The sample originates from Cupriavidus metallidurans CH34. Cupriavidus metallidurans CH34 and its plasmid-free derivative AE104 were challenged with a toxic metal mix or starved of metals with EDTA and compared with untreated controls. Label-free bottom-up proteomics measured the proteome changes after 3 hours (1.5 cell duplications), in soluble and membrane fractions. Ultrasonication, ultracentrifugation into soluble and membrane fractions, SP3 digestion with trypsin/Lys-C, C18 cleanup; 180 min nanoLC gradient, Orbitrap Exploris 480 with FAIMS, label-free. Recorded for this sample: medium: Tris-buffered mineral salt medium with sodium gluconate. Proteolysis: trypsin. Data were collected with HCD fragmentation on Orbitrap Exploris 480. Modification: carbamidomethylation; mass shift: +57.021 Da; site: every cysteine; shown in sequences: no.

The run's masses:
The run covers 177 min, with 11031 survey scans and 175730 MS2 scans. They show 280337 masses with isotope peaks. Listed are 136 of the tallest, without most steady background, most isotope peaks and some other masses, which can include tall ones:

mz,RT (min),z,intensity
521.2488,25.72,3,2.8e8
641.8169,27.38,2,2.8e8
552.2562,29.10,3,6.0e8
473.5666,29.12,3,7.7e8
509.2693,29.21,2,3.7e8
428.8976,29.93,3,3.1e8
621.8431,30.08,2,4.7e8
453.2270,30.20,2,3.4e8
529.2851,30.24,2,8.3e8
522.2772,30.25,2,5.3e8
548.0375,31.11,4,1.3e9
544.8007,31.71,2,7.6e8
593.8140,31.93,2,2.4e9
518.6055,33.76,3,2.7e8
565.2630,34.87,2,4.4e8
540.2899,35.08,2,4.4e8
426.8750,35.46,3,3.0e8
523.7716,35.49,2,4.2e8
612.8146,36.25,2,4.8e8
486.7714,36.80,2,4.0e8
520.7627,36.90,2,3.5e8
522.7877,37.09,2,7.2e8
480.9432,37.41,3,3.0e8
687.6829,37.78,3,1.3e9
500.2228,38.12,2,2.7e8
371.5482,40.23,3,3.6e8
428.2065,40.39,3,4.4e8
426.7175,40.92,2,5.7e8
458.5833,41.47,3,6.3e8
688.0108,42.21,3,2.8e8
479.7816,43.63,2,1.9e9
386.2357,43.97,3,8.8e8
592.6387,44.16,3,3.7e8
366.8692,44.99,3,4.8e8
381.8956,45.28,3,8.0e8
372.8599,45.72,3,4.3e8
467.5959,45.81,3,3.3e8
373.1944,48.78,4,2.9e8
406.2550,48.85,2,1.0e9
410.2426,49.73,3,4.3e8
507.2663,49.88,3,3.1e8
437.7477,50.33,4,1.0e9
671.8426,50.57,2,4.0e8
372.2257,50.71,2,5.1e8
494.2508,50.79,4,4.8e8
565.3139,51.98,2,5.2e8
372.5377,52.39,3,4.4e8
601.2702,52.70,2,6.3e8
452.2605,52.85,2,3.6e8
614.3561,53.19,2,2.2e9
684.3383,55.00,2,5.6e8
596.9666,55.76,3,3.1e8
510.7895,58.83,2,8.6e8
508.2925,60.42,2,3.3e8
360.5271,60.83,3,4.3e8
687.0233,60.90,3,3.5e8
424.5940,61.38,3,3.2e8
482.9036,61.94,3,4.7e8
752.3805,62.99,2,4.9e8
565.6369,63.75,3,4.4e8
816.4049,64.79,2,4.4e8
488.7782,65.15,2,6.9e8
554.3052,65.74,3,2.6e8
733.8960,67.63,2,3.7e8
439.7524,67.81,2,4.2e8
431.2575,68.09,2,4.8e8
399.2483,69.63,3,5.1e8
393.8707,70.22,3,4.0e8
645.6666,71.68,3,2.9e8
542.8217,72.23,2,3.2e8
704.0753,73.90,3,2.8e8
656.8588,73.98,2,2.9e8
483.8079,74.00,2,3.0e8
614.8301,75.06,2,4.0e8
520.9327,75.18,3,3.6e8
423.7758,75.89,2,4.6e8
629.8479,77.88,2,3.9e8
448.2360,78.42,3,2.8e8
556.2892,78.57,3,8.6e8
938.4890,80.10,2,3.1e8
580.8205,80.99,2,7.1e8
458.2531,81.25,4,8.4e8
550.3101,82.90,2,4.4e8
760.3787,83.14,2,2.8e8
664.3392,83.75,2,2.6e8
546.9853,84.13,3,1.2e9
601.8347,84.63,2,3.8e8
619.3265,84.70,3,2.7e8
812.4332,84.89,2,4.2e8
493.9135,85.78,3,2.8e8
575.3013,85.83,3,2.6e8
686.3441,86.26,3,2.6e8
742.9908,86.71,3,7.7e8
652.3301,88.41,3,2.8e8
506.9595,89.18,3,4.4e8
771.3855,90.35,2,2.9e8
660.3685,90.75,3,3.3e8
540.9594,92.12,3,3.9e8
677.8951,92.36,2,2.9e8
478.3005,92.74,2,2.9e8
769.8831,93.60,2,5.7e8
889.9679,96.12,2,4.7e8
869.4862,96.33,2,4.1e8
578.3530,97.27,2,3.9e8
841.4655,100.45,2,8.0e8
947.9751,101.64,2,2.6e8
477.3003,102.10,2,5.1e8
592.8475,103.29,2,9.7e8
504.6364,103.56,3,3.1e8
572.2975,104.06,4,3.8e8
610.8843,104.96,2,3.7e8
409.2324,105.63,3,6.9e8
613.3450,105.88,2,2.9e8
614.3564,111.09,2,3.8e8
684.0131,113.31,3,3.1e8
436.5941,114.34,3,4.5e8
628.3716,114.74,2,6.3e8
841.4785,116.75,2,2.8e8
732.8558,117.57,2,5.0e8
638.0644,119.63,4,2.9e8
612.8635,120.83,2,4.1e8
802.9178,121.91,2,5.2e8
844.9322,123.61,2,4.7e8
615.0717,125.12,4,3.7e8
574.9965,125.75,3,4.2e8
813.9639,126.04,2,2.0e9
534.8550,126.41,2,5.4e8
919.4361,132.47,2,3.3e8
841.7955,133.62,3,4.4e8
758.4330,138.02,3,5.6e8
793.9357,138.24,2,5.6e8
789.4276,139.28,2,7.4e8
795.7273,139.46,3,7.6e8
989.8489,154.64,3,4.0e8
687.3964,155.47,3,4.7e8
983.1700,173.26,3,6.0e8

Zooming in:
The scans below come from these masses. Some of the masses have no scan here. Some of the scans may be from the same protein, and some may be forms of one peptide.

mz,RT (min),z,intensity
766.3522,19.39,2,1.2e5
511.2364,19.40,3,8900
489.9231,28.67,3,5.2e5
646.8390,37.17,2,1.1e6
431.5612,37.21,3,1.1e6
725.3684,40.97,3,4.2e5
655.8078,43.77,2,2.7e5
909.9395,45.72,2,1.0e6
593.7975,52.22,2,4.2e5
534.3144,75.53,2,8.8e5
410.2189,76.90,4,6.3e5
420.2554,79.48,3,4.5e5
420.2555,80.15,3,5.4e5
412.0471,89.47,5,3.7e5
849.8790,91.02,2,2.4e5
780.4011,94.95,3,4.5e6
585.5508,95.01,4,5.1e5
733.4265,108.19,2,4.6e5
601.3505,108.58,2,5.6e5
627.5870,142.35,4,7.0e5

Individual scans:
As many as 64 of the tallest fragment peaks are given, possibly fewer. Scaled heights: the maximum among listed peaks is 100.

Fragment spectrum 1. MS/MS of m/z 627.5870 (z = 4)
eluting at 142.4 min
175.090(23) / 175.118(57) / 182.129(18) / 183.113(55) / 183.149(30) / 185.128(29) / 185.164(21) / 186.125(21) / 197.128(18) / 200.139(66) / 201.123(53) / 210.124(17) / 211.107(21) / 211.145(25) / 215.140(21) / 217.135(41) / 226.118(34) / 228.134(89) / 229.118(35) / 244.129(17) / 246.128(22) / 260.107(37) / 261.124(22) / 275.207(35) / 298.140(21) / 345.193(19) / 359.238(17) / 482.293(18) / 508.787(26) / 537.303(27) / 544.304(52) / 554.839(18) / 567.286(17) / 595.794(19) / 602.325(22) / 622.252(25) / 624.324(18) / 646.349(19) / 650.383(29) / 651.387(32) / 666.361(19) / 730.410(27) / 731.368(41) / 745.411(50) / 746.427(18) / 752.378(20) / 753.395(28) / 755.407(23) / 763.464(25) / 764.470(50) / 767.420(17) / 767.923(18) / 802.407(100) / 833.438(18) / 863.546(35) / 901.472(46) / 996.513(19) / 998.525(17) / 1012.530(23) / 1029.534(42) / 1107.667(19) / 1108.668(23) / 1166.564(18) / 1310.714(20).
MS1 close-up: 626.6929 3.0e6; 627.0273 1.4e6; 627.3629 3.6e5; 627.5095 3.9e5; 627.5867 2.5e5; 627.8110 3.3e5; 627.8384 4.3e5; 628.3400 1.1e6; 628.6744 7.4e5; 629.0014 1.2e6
Leading candidate: SSQLATIFAETGTLASAIPGYRPR (weak)
Identified fragments:
  175.118 y1
  508.787 y9^2+
  544.304 y10^2+
  730.410 y14^2+
  745.411 y6
  901.472 b9-18

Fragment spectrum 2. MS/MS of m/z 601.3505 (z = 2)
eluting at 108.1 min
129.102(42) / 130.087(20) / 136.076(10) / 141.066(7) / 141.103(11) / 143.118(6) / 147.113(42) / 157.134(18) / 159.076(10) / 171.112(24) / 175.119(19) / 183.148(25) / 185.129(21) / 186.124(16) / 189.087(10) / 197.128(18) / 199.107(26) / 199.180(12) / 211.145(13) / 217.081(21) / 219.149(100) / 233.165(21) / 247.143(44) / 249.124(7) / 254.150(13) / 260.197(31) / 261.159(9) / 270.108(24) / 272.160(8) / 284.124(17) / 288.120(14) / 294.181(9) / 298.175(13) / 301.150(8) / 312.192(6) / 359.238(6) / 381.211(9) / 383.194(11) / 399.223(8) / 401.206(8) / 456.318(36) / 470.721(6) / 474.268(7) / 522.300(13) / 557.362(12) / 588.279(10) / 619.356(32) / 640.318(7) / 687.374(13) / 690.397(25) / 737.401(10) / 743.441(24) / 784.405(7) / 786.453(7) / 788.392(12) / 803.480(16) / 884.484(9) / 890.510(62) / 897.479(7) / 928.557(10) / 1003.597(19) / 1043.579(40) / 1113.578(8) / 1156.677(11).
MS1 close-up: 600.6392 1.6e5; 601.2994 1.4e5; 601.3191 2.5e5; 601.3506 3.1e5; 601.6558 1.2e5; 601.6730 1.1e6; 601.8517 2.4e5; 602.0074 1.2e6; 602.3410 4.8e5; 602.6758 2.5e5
Leading candidate: TPLSIAPIFSR (very strong)
Identified fragments:
  171.112 a2
  175.119 y1
  199.107 b2
  254.150 int. SIA-18
  272.160 int. SIA
  294.181 b3-18
  298.175 int. PLS
  312.192 b3
  381.211 b4-18
  399.223 b4
  522.300 y4
  619.356 y5
  690.397 y6
  786.453 y7-17
  803.480 y7
  890.510 y8
  1003.597 y9

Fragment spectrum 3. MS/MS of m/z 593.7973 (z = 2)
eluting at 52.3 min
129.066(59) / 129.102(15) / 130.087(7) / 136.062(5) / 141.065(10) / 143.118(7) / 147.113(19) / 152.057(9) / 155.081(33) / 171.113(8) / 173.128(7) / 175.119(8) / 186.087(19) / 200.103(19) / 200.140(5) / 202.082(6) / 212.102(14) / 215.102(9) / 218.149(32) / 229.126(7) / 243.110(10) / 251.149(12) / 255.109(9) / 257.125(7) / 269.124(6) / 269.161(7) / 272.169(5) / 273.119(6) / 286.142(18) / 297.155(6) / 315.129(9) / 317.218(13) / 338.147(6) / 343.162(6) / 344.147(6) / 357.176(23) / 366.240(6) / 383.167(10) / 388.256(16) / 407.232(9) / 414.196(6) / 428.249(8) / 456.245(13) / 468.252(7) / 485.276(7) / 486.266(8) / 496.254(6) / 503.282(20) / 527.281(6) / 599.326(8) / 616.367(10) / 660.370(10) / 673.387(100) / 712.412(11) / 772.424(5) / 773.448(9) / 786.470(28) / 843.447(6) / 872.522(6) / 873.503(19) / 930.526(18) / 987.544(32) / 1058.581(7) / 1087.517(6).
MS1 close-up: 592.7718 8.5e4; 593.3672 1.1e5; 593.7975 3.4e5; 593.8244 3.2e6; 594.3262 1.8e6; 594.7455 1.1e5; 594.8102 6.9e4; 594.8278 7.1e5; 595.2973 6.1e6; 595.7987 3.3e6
Leading candidate: VDEMLNVNPR (strong)
Identified fragments:
  175.119 y1
  215.102 b2
  272.169 y2
  344.147 b3
  468.252 y4-17
  485.276 y4
  599.326 y5
  712.412 y6
  843.447 y7
  1087.517 y9
Looks chimeric with: AGAGGSIGIDAVAK (2+, m/z 593.82): b2 129.066, y1 147.113, b3 200.103, y2 218.149, b4 257.125, y3 317.218, y4 388.256, y5 503.282, y6 616.367, y7 673.387, y8 786.470, y9 873.503, y10 930.526, y11 987.544, y12 1058.581

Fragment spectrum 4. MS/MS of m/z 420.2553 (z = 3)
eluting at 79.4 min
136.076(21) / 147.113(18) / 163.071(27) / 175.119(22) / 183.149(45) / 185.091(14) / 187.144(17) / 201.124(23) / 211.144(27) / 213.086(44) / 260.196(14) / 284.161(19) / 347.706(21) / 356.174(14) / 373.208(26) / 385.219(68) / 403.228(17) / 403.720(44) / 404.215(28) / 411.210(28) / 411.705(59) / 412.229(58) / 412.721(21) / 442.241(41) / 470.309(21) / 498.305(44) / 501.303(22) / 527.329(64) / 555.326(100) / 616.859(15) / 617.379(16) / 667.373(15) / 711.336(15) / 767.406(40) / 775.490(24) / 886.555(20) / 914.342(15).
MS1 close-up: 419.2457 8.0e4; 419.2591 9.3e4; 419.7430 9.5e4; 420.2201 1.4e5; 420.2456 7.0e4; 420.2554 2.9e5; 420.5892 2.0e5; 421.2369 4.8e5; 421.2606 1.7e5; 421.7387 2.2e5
Leading candidate: RVEIFLKPISG (strong)
Identified fragments:
  163.071 y2
  373.208 y4
  385.219 b3
  470.309 a4
  498.305 b4
  501.303 y5
  886.555 b7

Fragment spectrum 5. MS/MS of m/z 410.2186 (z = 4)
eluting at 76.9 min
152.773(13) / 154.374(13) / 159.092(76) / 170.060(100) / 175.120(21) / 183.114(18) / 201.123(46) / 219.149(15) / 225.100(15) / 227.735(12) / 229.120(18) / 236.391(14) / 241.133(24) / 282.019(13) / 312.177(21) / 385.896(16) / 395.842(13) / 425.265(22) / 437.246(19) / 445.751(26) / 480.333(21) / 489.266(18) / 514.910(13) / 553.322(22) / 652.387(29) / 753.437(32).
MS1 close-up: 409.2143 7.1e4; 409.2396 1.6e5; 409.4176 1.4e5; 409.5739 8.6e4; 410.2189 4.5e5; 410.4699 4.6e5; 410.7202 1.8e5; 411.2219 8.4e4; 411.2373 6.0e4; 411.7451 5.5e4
Leading candidate: WVEVFSHTVQLHR (very strong)
Identified fragments:
  159.092 imm. W
  175.120 y1
  183.114 int. TV-18
  201.123 int. TV
  225.100 int. SH
  229.120 int. VE
  312.177 y2
  425.265 y3
  437.246 y7-17^2+
  445.751 y7^2+
  489.266 y8^2+
  553.322 y4
  652.387 y5
  753.437 y6

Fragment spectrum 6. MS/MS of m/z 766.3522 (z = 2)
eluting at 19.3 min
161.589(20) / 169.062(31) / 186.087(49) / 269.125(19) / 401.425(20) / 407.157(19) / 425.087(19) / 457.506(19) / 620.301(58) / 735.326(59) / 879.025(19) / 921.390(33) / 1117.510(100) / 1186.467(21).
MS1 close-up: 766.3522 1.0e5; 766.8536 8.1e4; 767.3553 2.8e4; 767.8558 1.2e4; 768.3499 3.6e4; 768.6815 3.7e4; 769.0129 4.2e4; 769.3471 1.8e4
Leading candidate: GQTQPVADN[Deamidated]STEAGR (strong)
Identified fragments:
  169.062 b2-17
  186.087 b2
  269.125 b3-18
  620.301 y6
  735.326 y7
  921.390 y9
  1117.510 y11

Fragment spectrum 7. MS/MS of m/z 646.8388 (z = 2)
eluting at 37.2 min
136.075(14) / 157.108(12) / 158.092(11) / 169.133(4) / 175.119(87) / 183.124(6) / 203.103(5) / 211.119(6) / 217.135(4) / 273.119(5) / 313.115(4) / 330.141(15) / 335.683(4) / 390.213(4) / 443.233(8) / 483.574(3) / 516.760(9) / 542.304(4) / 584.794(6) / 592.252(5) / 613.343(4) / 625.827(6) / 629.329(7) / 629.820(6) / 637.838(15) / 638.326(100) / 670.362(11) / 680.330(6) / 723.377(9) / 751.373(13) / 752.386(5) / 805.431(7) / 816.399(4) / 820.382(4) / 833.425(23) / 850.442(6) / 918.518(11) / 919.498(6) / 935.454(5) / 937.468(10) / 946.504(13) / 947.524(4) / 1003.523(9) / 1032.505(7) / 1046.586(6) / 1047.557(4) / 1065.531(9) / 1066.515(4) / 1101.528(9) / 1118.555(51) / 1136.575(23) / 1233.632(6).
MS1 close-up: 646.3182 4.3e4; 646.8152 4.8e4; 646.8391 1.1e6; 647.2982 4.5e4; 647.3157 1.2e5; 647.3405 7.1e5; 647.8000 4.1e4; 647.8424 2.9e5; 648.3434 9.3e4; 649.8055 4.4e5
Leading candidate: RAQSVAGYLGDR (very strong)
Identified fragments:
  136.075 imm. Y
  157.108 y1-18
  158.092 y1-17
  175.119 y1
  211.119 b2-17
  273.119 y2-17
  330.141 y3-17
  335.683 b7^2+
  443.233 b4
  542.304 b5
  613.343 b6
  637.838 precursor-18^2+
  638.326 precursor-17^2+
  670.362 b7
  680.330 y6
  751.373 y7
  805.431 a8
  816.399 b8-17
  833.425 b8
  850.442 y8
  918.518 a9
  937.468 y9
  946.504 b9
  1003.523 b10
  1065.531 y10
  1101.528 b11-17
  1118.555 b11
  1136.575 y11

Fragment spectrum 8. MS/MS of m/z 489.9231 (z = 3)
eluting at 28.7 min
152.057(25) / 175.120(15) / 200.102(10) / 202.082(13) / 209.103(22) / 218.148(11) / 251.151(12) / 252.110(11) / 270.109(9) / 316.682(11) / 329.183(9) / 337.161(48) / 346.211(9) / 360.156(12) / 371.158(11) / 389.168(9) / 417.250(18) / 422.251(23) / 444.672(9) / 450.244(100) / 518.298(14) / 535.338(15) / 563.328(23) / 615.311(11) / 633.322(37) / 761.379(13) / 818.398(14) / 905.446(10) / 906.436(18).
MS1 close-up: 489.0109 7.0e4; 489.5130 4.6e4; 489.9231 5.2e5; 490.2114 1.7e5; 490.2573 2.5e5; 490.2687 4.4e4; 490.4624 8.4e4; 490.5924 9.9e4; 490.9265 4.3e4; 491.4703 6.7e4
Leading candidate: no confident match

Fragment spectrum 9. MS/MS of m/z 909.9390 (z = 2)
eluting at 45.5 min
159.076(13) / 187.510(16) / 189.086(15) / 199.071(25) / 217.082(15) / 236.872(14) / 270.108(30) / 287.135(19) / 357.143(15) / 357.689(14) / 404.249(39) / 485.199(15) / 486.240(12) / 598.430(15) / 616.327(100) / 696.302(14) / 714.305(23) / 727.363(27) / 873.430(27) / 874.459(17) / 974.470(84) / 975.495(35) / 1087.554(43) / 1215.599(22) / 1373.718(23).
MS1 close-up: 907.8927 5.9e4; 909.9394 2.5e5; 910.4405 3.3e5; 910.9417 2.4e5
Leading candidate: DTAGTGTQITEQPDGSLK (strong)
Identified fragments:
  159.076 int. GT
  189.086 a2
  199.071 b2-18
  217.082 b2
  270.108 b3-18
  287.135 int. GTQ
  404.249 y4
  485.199 b6-18
  616.327 y6
  714.305 b8-18
  727.363 y7-17
  873.430 y8
  974.470 y9
  1087.554 y10
  1215.599 y11
  1373.718 y13

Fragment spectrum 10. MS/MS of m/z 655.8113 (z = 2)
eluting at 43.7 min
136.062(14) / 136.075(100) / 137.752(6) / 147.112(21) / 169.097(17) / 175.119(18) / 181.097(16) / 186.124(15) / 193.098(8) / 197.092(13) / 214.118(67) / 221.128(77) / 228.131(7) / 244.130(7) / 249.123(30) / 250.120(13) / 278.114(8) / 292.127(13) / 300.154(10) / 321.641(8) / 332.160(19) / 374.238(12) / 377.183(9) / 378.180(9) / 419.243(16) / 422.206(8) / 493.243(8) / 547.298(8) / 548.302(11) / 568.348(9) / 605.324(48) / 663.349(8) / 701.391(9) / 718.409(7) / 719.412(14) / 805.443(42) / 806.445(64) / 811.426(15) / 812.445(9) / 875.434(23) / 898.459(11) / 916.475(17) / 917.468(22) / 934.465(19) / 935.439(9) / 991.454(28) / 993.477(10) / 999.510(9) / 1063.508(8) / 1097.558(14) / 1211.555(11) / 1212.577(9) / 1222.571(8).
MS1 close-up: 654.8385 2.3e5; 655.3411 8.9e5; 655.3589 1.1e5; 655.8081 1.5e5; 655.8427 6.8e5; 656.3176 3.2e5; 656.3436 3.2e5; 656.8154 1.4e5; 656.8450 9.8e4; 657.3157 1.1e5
Leading candidate: VGYGGTNDQPFR (moderate)
Identified fragments:
  136.075 imm. Y
  175.119 y1
  377.183 b4
  419.243 y3
  547.298 y4
  991.454 y9
  1211.555 y11

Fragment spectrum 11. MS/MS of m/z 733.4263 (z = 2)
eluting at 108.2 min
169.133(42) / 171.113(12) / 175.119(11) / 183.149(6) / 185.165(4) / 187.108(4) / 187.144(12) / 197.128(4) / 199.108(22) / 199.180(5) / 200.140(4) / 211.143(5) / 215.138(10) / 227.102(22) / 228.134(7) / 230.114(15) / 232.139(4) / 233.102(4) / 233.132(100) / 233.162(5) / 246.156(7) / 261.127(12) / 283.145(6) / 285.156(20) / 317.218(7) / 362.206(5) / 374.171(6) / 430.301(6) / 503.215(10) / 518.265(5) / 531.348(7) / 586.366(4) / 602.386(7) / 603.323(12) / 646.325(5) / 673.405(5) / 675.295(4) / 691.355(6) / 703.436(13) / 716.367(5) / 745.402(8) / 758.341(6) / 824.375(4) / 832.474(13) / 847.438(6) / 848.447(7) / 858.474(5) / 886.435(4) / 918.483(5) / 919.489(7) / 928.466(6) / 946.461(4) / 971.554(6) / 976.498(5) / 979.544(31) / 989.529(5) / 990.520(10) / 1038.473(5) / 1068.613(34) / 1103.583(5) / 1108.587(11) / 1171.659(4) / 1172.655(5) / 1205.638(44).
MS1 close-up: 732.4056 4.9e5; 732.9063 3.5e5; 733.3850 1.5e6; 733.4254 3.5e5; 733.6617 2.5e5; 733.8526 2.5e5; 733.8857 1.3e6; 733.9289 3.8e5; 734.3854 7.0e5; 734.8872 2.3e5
Leading candidate: GINLPLLVQGQASR (very strong)
Identified fragments:
  171.113 b2
  175.119 y1
  285.156 b3
  518.265 y5
  646.325 y6
  745.402 y7
  858.474 y8
  971.554 y9
  1068.613 y10
Looks chimeric with: M[Oxidation]LPEFETATLGLK (2+, m/z 733.39): b2 261.127, y3 317.218, y4 430.301, y5 531.348, y6 602.386, y7 703.436, y8 832.474, y9 979.544, y10 1108.587, y11 1205.638

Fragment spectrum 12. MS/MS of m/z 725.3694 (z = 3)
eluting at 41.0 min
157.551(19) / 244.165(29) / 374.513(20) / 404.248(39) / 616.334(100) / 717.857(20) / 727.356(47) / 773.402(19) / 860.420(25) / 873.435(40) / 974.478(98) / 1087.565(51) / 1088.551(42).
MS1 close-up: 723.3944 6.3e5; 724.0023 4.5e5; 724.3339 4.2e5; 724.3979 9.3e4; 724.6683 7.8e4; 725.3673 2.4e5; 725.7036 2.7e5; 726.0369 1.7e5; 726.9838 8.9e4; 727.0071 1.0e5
Compared with scan 9, this peptide measures about 355.22 Da heavier. Recurring here: scan 9's y4, y6, y8, y9 and y10.
Leading candidate: LNKDTAGTGTQITEQPDGSLK (strong)
Identified fragments:
  404.248 y4
  616.334 y6
  727.356 y7-17
  873.435 y8
  974.478 y9
  1087.565 y10

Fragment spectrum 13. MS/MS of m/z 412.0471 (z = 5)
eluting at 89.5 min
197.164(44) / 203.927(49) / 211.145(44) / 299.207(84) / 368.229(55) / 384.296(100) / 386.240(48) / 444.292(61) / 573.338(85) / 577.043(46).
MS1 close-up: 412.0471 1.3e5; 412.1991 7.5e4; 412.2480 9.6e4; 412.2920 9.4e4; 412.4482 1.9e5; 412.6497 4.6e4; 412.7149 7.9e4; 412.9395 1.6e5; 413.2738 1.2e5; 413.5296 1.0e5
Leading candidate: no reliable match

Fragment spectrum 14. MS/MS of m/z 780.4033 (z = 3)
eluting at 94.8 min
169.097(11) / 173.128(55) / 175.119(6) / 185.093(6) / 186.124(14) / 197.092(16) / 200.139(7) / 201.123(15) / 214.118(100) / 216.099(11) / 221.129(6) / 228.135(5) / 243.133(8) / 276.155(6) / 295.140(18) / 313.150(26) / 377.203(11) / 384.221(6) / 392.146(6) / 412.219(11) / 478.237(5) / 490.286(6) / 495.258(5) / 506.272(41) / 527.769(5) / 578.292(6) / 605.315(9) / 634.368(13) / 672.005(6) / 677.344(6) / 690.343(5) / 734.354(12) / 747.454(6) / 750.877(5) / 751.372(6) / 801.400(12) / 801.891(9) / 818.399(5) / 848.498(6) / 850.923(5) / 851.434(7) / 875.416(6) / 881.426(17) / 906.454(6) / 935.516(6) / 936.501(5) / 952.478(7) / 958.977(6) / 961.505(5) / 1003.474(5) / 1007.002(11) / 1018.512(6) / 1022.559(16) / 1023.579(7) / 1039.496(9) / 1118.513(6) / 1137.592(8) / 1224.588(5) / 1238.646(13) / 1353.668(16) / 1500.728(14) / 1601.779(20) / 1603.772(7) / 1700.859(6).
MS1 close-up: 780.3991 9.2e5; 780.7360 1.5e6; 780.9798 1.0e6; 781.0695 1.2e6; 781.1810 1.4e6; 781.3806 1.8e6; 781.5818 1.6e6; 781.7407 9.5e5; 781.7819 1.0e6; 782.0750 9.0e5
Leading candidate: VNIPSQVTFDTDSSTIKPSFR (very strong)
Identified fragments:
  173.128 int. VT-28
  175.119 y1
  185.093 int. PS
  186.124 a2
  197.092 b2-17
  200.139 int. NI-28
  201.123 int. VT
  214.118 b2
  216.099 int. SQ
  228.135 int. NI
  295.140 int. PSQ-18
  313.150 int. PSQ
  412.219 int. NIPS
  506.272 y4
  634.368 y5
  677.344 y12^2+
  747.454 y6
  750.877 y13^2+
  751.372 y13^2+ iso1
  801.400 y14^2+
  848.498 y7
  850.923 y15^2+
  906.454 y16-17^2+
  935.516 y8
  1007.002 y18^2+
  1022.559 y9
  1137.592 y10
  1238.646 y11
  1353.668 y12
  1500.728 y13
  1601.779 y14
  1700.859 y15

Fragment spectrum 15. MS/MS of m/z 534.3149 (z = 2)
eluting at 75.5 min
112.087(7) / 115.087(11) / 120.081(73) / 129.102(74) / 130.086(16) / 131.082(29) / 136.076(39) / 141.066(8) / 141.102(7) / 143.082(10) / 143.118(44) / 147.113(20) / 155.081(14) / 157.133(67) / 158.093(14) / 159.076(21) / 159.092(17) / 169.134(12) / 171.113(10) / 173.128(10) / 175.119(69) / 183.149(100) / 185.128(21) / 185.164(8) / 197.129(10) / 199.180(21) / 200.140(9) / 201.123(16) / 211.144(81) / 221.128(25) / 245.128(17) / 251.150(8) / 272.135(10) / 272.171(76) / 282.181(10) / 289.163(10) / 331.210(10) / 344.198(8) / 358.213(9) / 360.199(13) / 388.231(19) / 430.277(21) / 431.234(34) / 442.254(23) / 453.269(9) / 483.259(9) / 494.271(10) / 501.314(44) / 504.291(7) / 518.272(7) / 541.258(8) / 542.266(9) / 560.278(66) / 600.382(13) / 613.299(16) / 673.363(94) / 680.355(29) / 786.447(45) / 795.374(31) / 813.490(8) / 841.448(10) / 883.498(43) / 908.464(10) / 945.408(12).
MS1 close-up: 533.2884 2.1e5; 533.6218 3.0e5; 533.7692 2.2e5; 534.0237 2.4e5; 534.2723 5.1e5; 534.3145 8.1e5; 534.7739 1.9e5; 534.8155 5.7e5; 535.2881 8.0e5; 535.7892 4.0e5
Leading candidate: ALPLIEAAGGR (very strong)
Identified fragments:
  112.087 imm. R-17
  157.133 a2
  158.093 y1-17
  175.119 y1
  185.128 b2
  272.135 y3-17
  282.181 b3
  289.163 y3
  360.199 y4
  431.234 y5
  442.254 y9^2+
  453.269 int. PLIE
  542.266 y6-18
  560.278 y6
  673.363 y7
  786.447 y8
  883.498 y9

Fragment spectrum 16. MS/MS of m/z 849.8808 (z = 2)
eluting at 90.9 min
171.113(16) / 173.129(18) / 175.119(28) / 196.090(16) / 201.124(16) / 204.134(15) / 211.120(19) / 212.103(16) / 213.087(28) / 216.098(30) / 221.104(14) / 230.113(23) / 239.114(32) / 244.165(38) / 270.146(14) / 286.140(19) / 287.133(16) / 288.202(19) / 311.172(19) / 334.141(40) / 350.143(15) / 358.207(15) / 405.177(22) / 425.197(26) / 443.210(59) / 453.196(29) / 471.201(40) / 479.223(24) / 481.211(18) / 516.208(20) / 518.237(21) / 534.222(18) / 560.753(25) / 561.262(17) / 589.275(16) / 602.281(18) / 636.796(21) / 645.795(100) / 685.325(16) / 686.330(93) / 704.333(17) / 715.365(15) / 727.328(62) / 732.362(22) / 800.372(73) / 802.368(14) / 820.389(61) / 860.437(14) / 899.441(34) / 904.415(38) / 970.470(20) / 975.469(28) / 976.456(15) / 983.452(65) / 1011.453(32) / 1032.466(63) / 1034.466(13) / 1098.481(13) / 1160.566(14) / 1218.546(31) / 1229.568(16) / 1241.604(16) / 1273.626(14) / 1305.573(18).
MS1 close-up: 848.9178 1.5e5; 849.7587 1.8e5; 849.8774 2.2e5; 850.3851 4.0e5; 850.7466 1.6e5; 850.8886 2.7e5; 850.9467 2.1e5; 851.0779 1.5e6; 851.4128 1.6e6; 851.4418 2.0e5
Leading candidate: ADFFWGAGDAAGETAGR (strong)
Identified fragments:
  175.119 y1
  334.141 b3
  479.223 y11-18^2+
  481.211 b4
  732.362 y8
  904.415 y10
  1032.466 y12
  1218.546 y13

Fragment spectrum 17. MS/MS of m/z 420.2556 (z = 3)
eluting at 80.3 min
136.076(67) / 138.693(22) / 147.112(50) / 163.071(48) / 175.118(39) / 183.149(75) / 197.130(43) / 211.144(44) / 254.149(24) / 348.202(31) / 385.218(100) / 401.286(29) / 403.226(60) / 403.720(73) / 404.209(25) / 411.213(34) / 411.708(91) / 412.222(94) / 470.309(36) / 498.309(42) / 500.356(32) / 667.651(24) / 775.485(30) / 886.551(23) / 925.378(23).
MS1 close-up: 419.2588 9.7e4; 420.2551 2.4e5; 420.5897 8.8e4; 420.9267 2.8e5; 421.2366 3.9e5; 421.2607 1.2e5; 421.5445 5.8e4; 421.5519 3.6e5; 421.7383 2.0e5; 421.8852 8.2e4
The same precursor as scan 4. Recurring here: scan 4's b3, b4, b7 and y2.
Leading candidate: RVEIFLKPISG (moderate)
Identified fragments:
  163.071 y2
  385.218 b3
  470.309 a4
  498.309 b4
  886.551 b7

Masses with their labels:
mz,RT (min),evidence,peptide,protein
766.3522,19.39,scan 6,GQTQPVADN[Deamidated]STEAGR,ompA
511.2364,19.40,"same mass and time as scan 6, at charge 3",GQTQPVADN[Deamidated]STEAGR,ompA
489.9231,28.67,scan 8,not assigned,-
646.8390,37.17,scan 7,RAQSVAGYLGDR,ompA
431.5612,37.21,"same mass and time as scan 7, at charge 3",RAQSVAGYLGDR,ompA
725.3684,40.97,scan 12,LNKDTAGTGTQITEQPDGSLK,ompA
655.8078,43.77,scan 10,VGYGGTNDQPFR (uncertain),"mltA, if the peptide is right"
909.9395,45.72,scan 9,DTAGTGTQITEQPDGSLK,ompA
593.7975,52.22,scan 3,VDEMLNVNPR,mltA
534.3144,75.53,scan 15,ALPLIEAAGGR,yoaA
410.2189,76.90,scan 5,WVEVFSHTVQLHR,yoaA
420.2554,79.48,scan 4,RVEIFLKPISG,ompA
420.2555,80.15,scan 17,RVEIFLKPISG (uncertain),"ompA, if the peptide is right"
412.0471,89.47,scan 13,not assigned,-
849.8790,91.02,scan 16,ADFFWGAGDAAGETAGR,mltA
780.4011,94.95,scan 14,VNIPSQVTFDTDSSTIKPSFR,ompA
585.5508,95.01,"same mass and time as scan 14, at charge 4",VNIPSQVTFDTDSSTIKPSFR,ompA
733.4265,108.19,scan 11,GINLPLLVQGQASR,yoaA
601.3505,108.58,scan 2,TPLSIAPIFSR,yoaA
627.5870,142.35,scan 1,SSQLATIFAETGTLASAIPGYRPR (uncertain),"yoaA, if the peptide is right"

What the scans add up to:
- Scans 2, 5, 11 and 15: 4 peptides of ATP-dependent helicase (yoaA, Q1LP05). These scans cover residues 450-473, 546-556 and 582-595 of its 743 residues. Scan 1 may belong here too.
- Scans 3 and 16: 2 peptides of peptidoglycan lytic exotransglycosylase (mltA, Q1LII1). These scans cover residues 270-279 and 352-368 of its 382 residues. Scan 10 may belong here too.
- Scans 4, 6, 7, 9, 12 and 14: 6 peptides of Outer membrane protein, OmpA/MotB family(Modular protein) (ompA, Q1LJN5). These scans cover residues 160-201, 241-252, 265-279 and 284-294 of its 294 residues. Scan 17 may belong here too.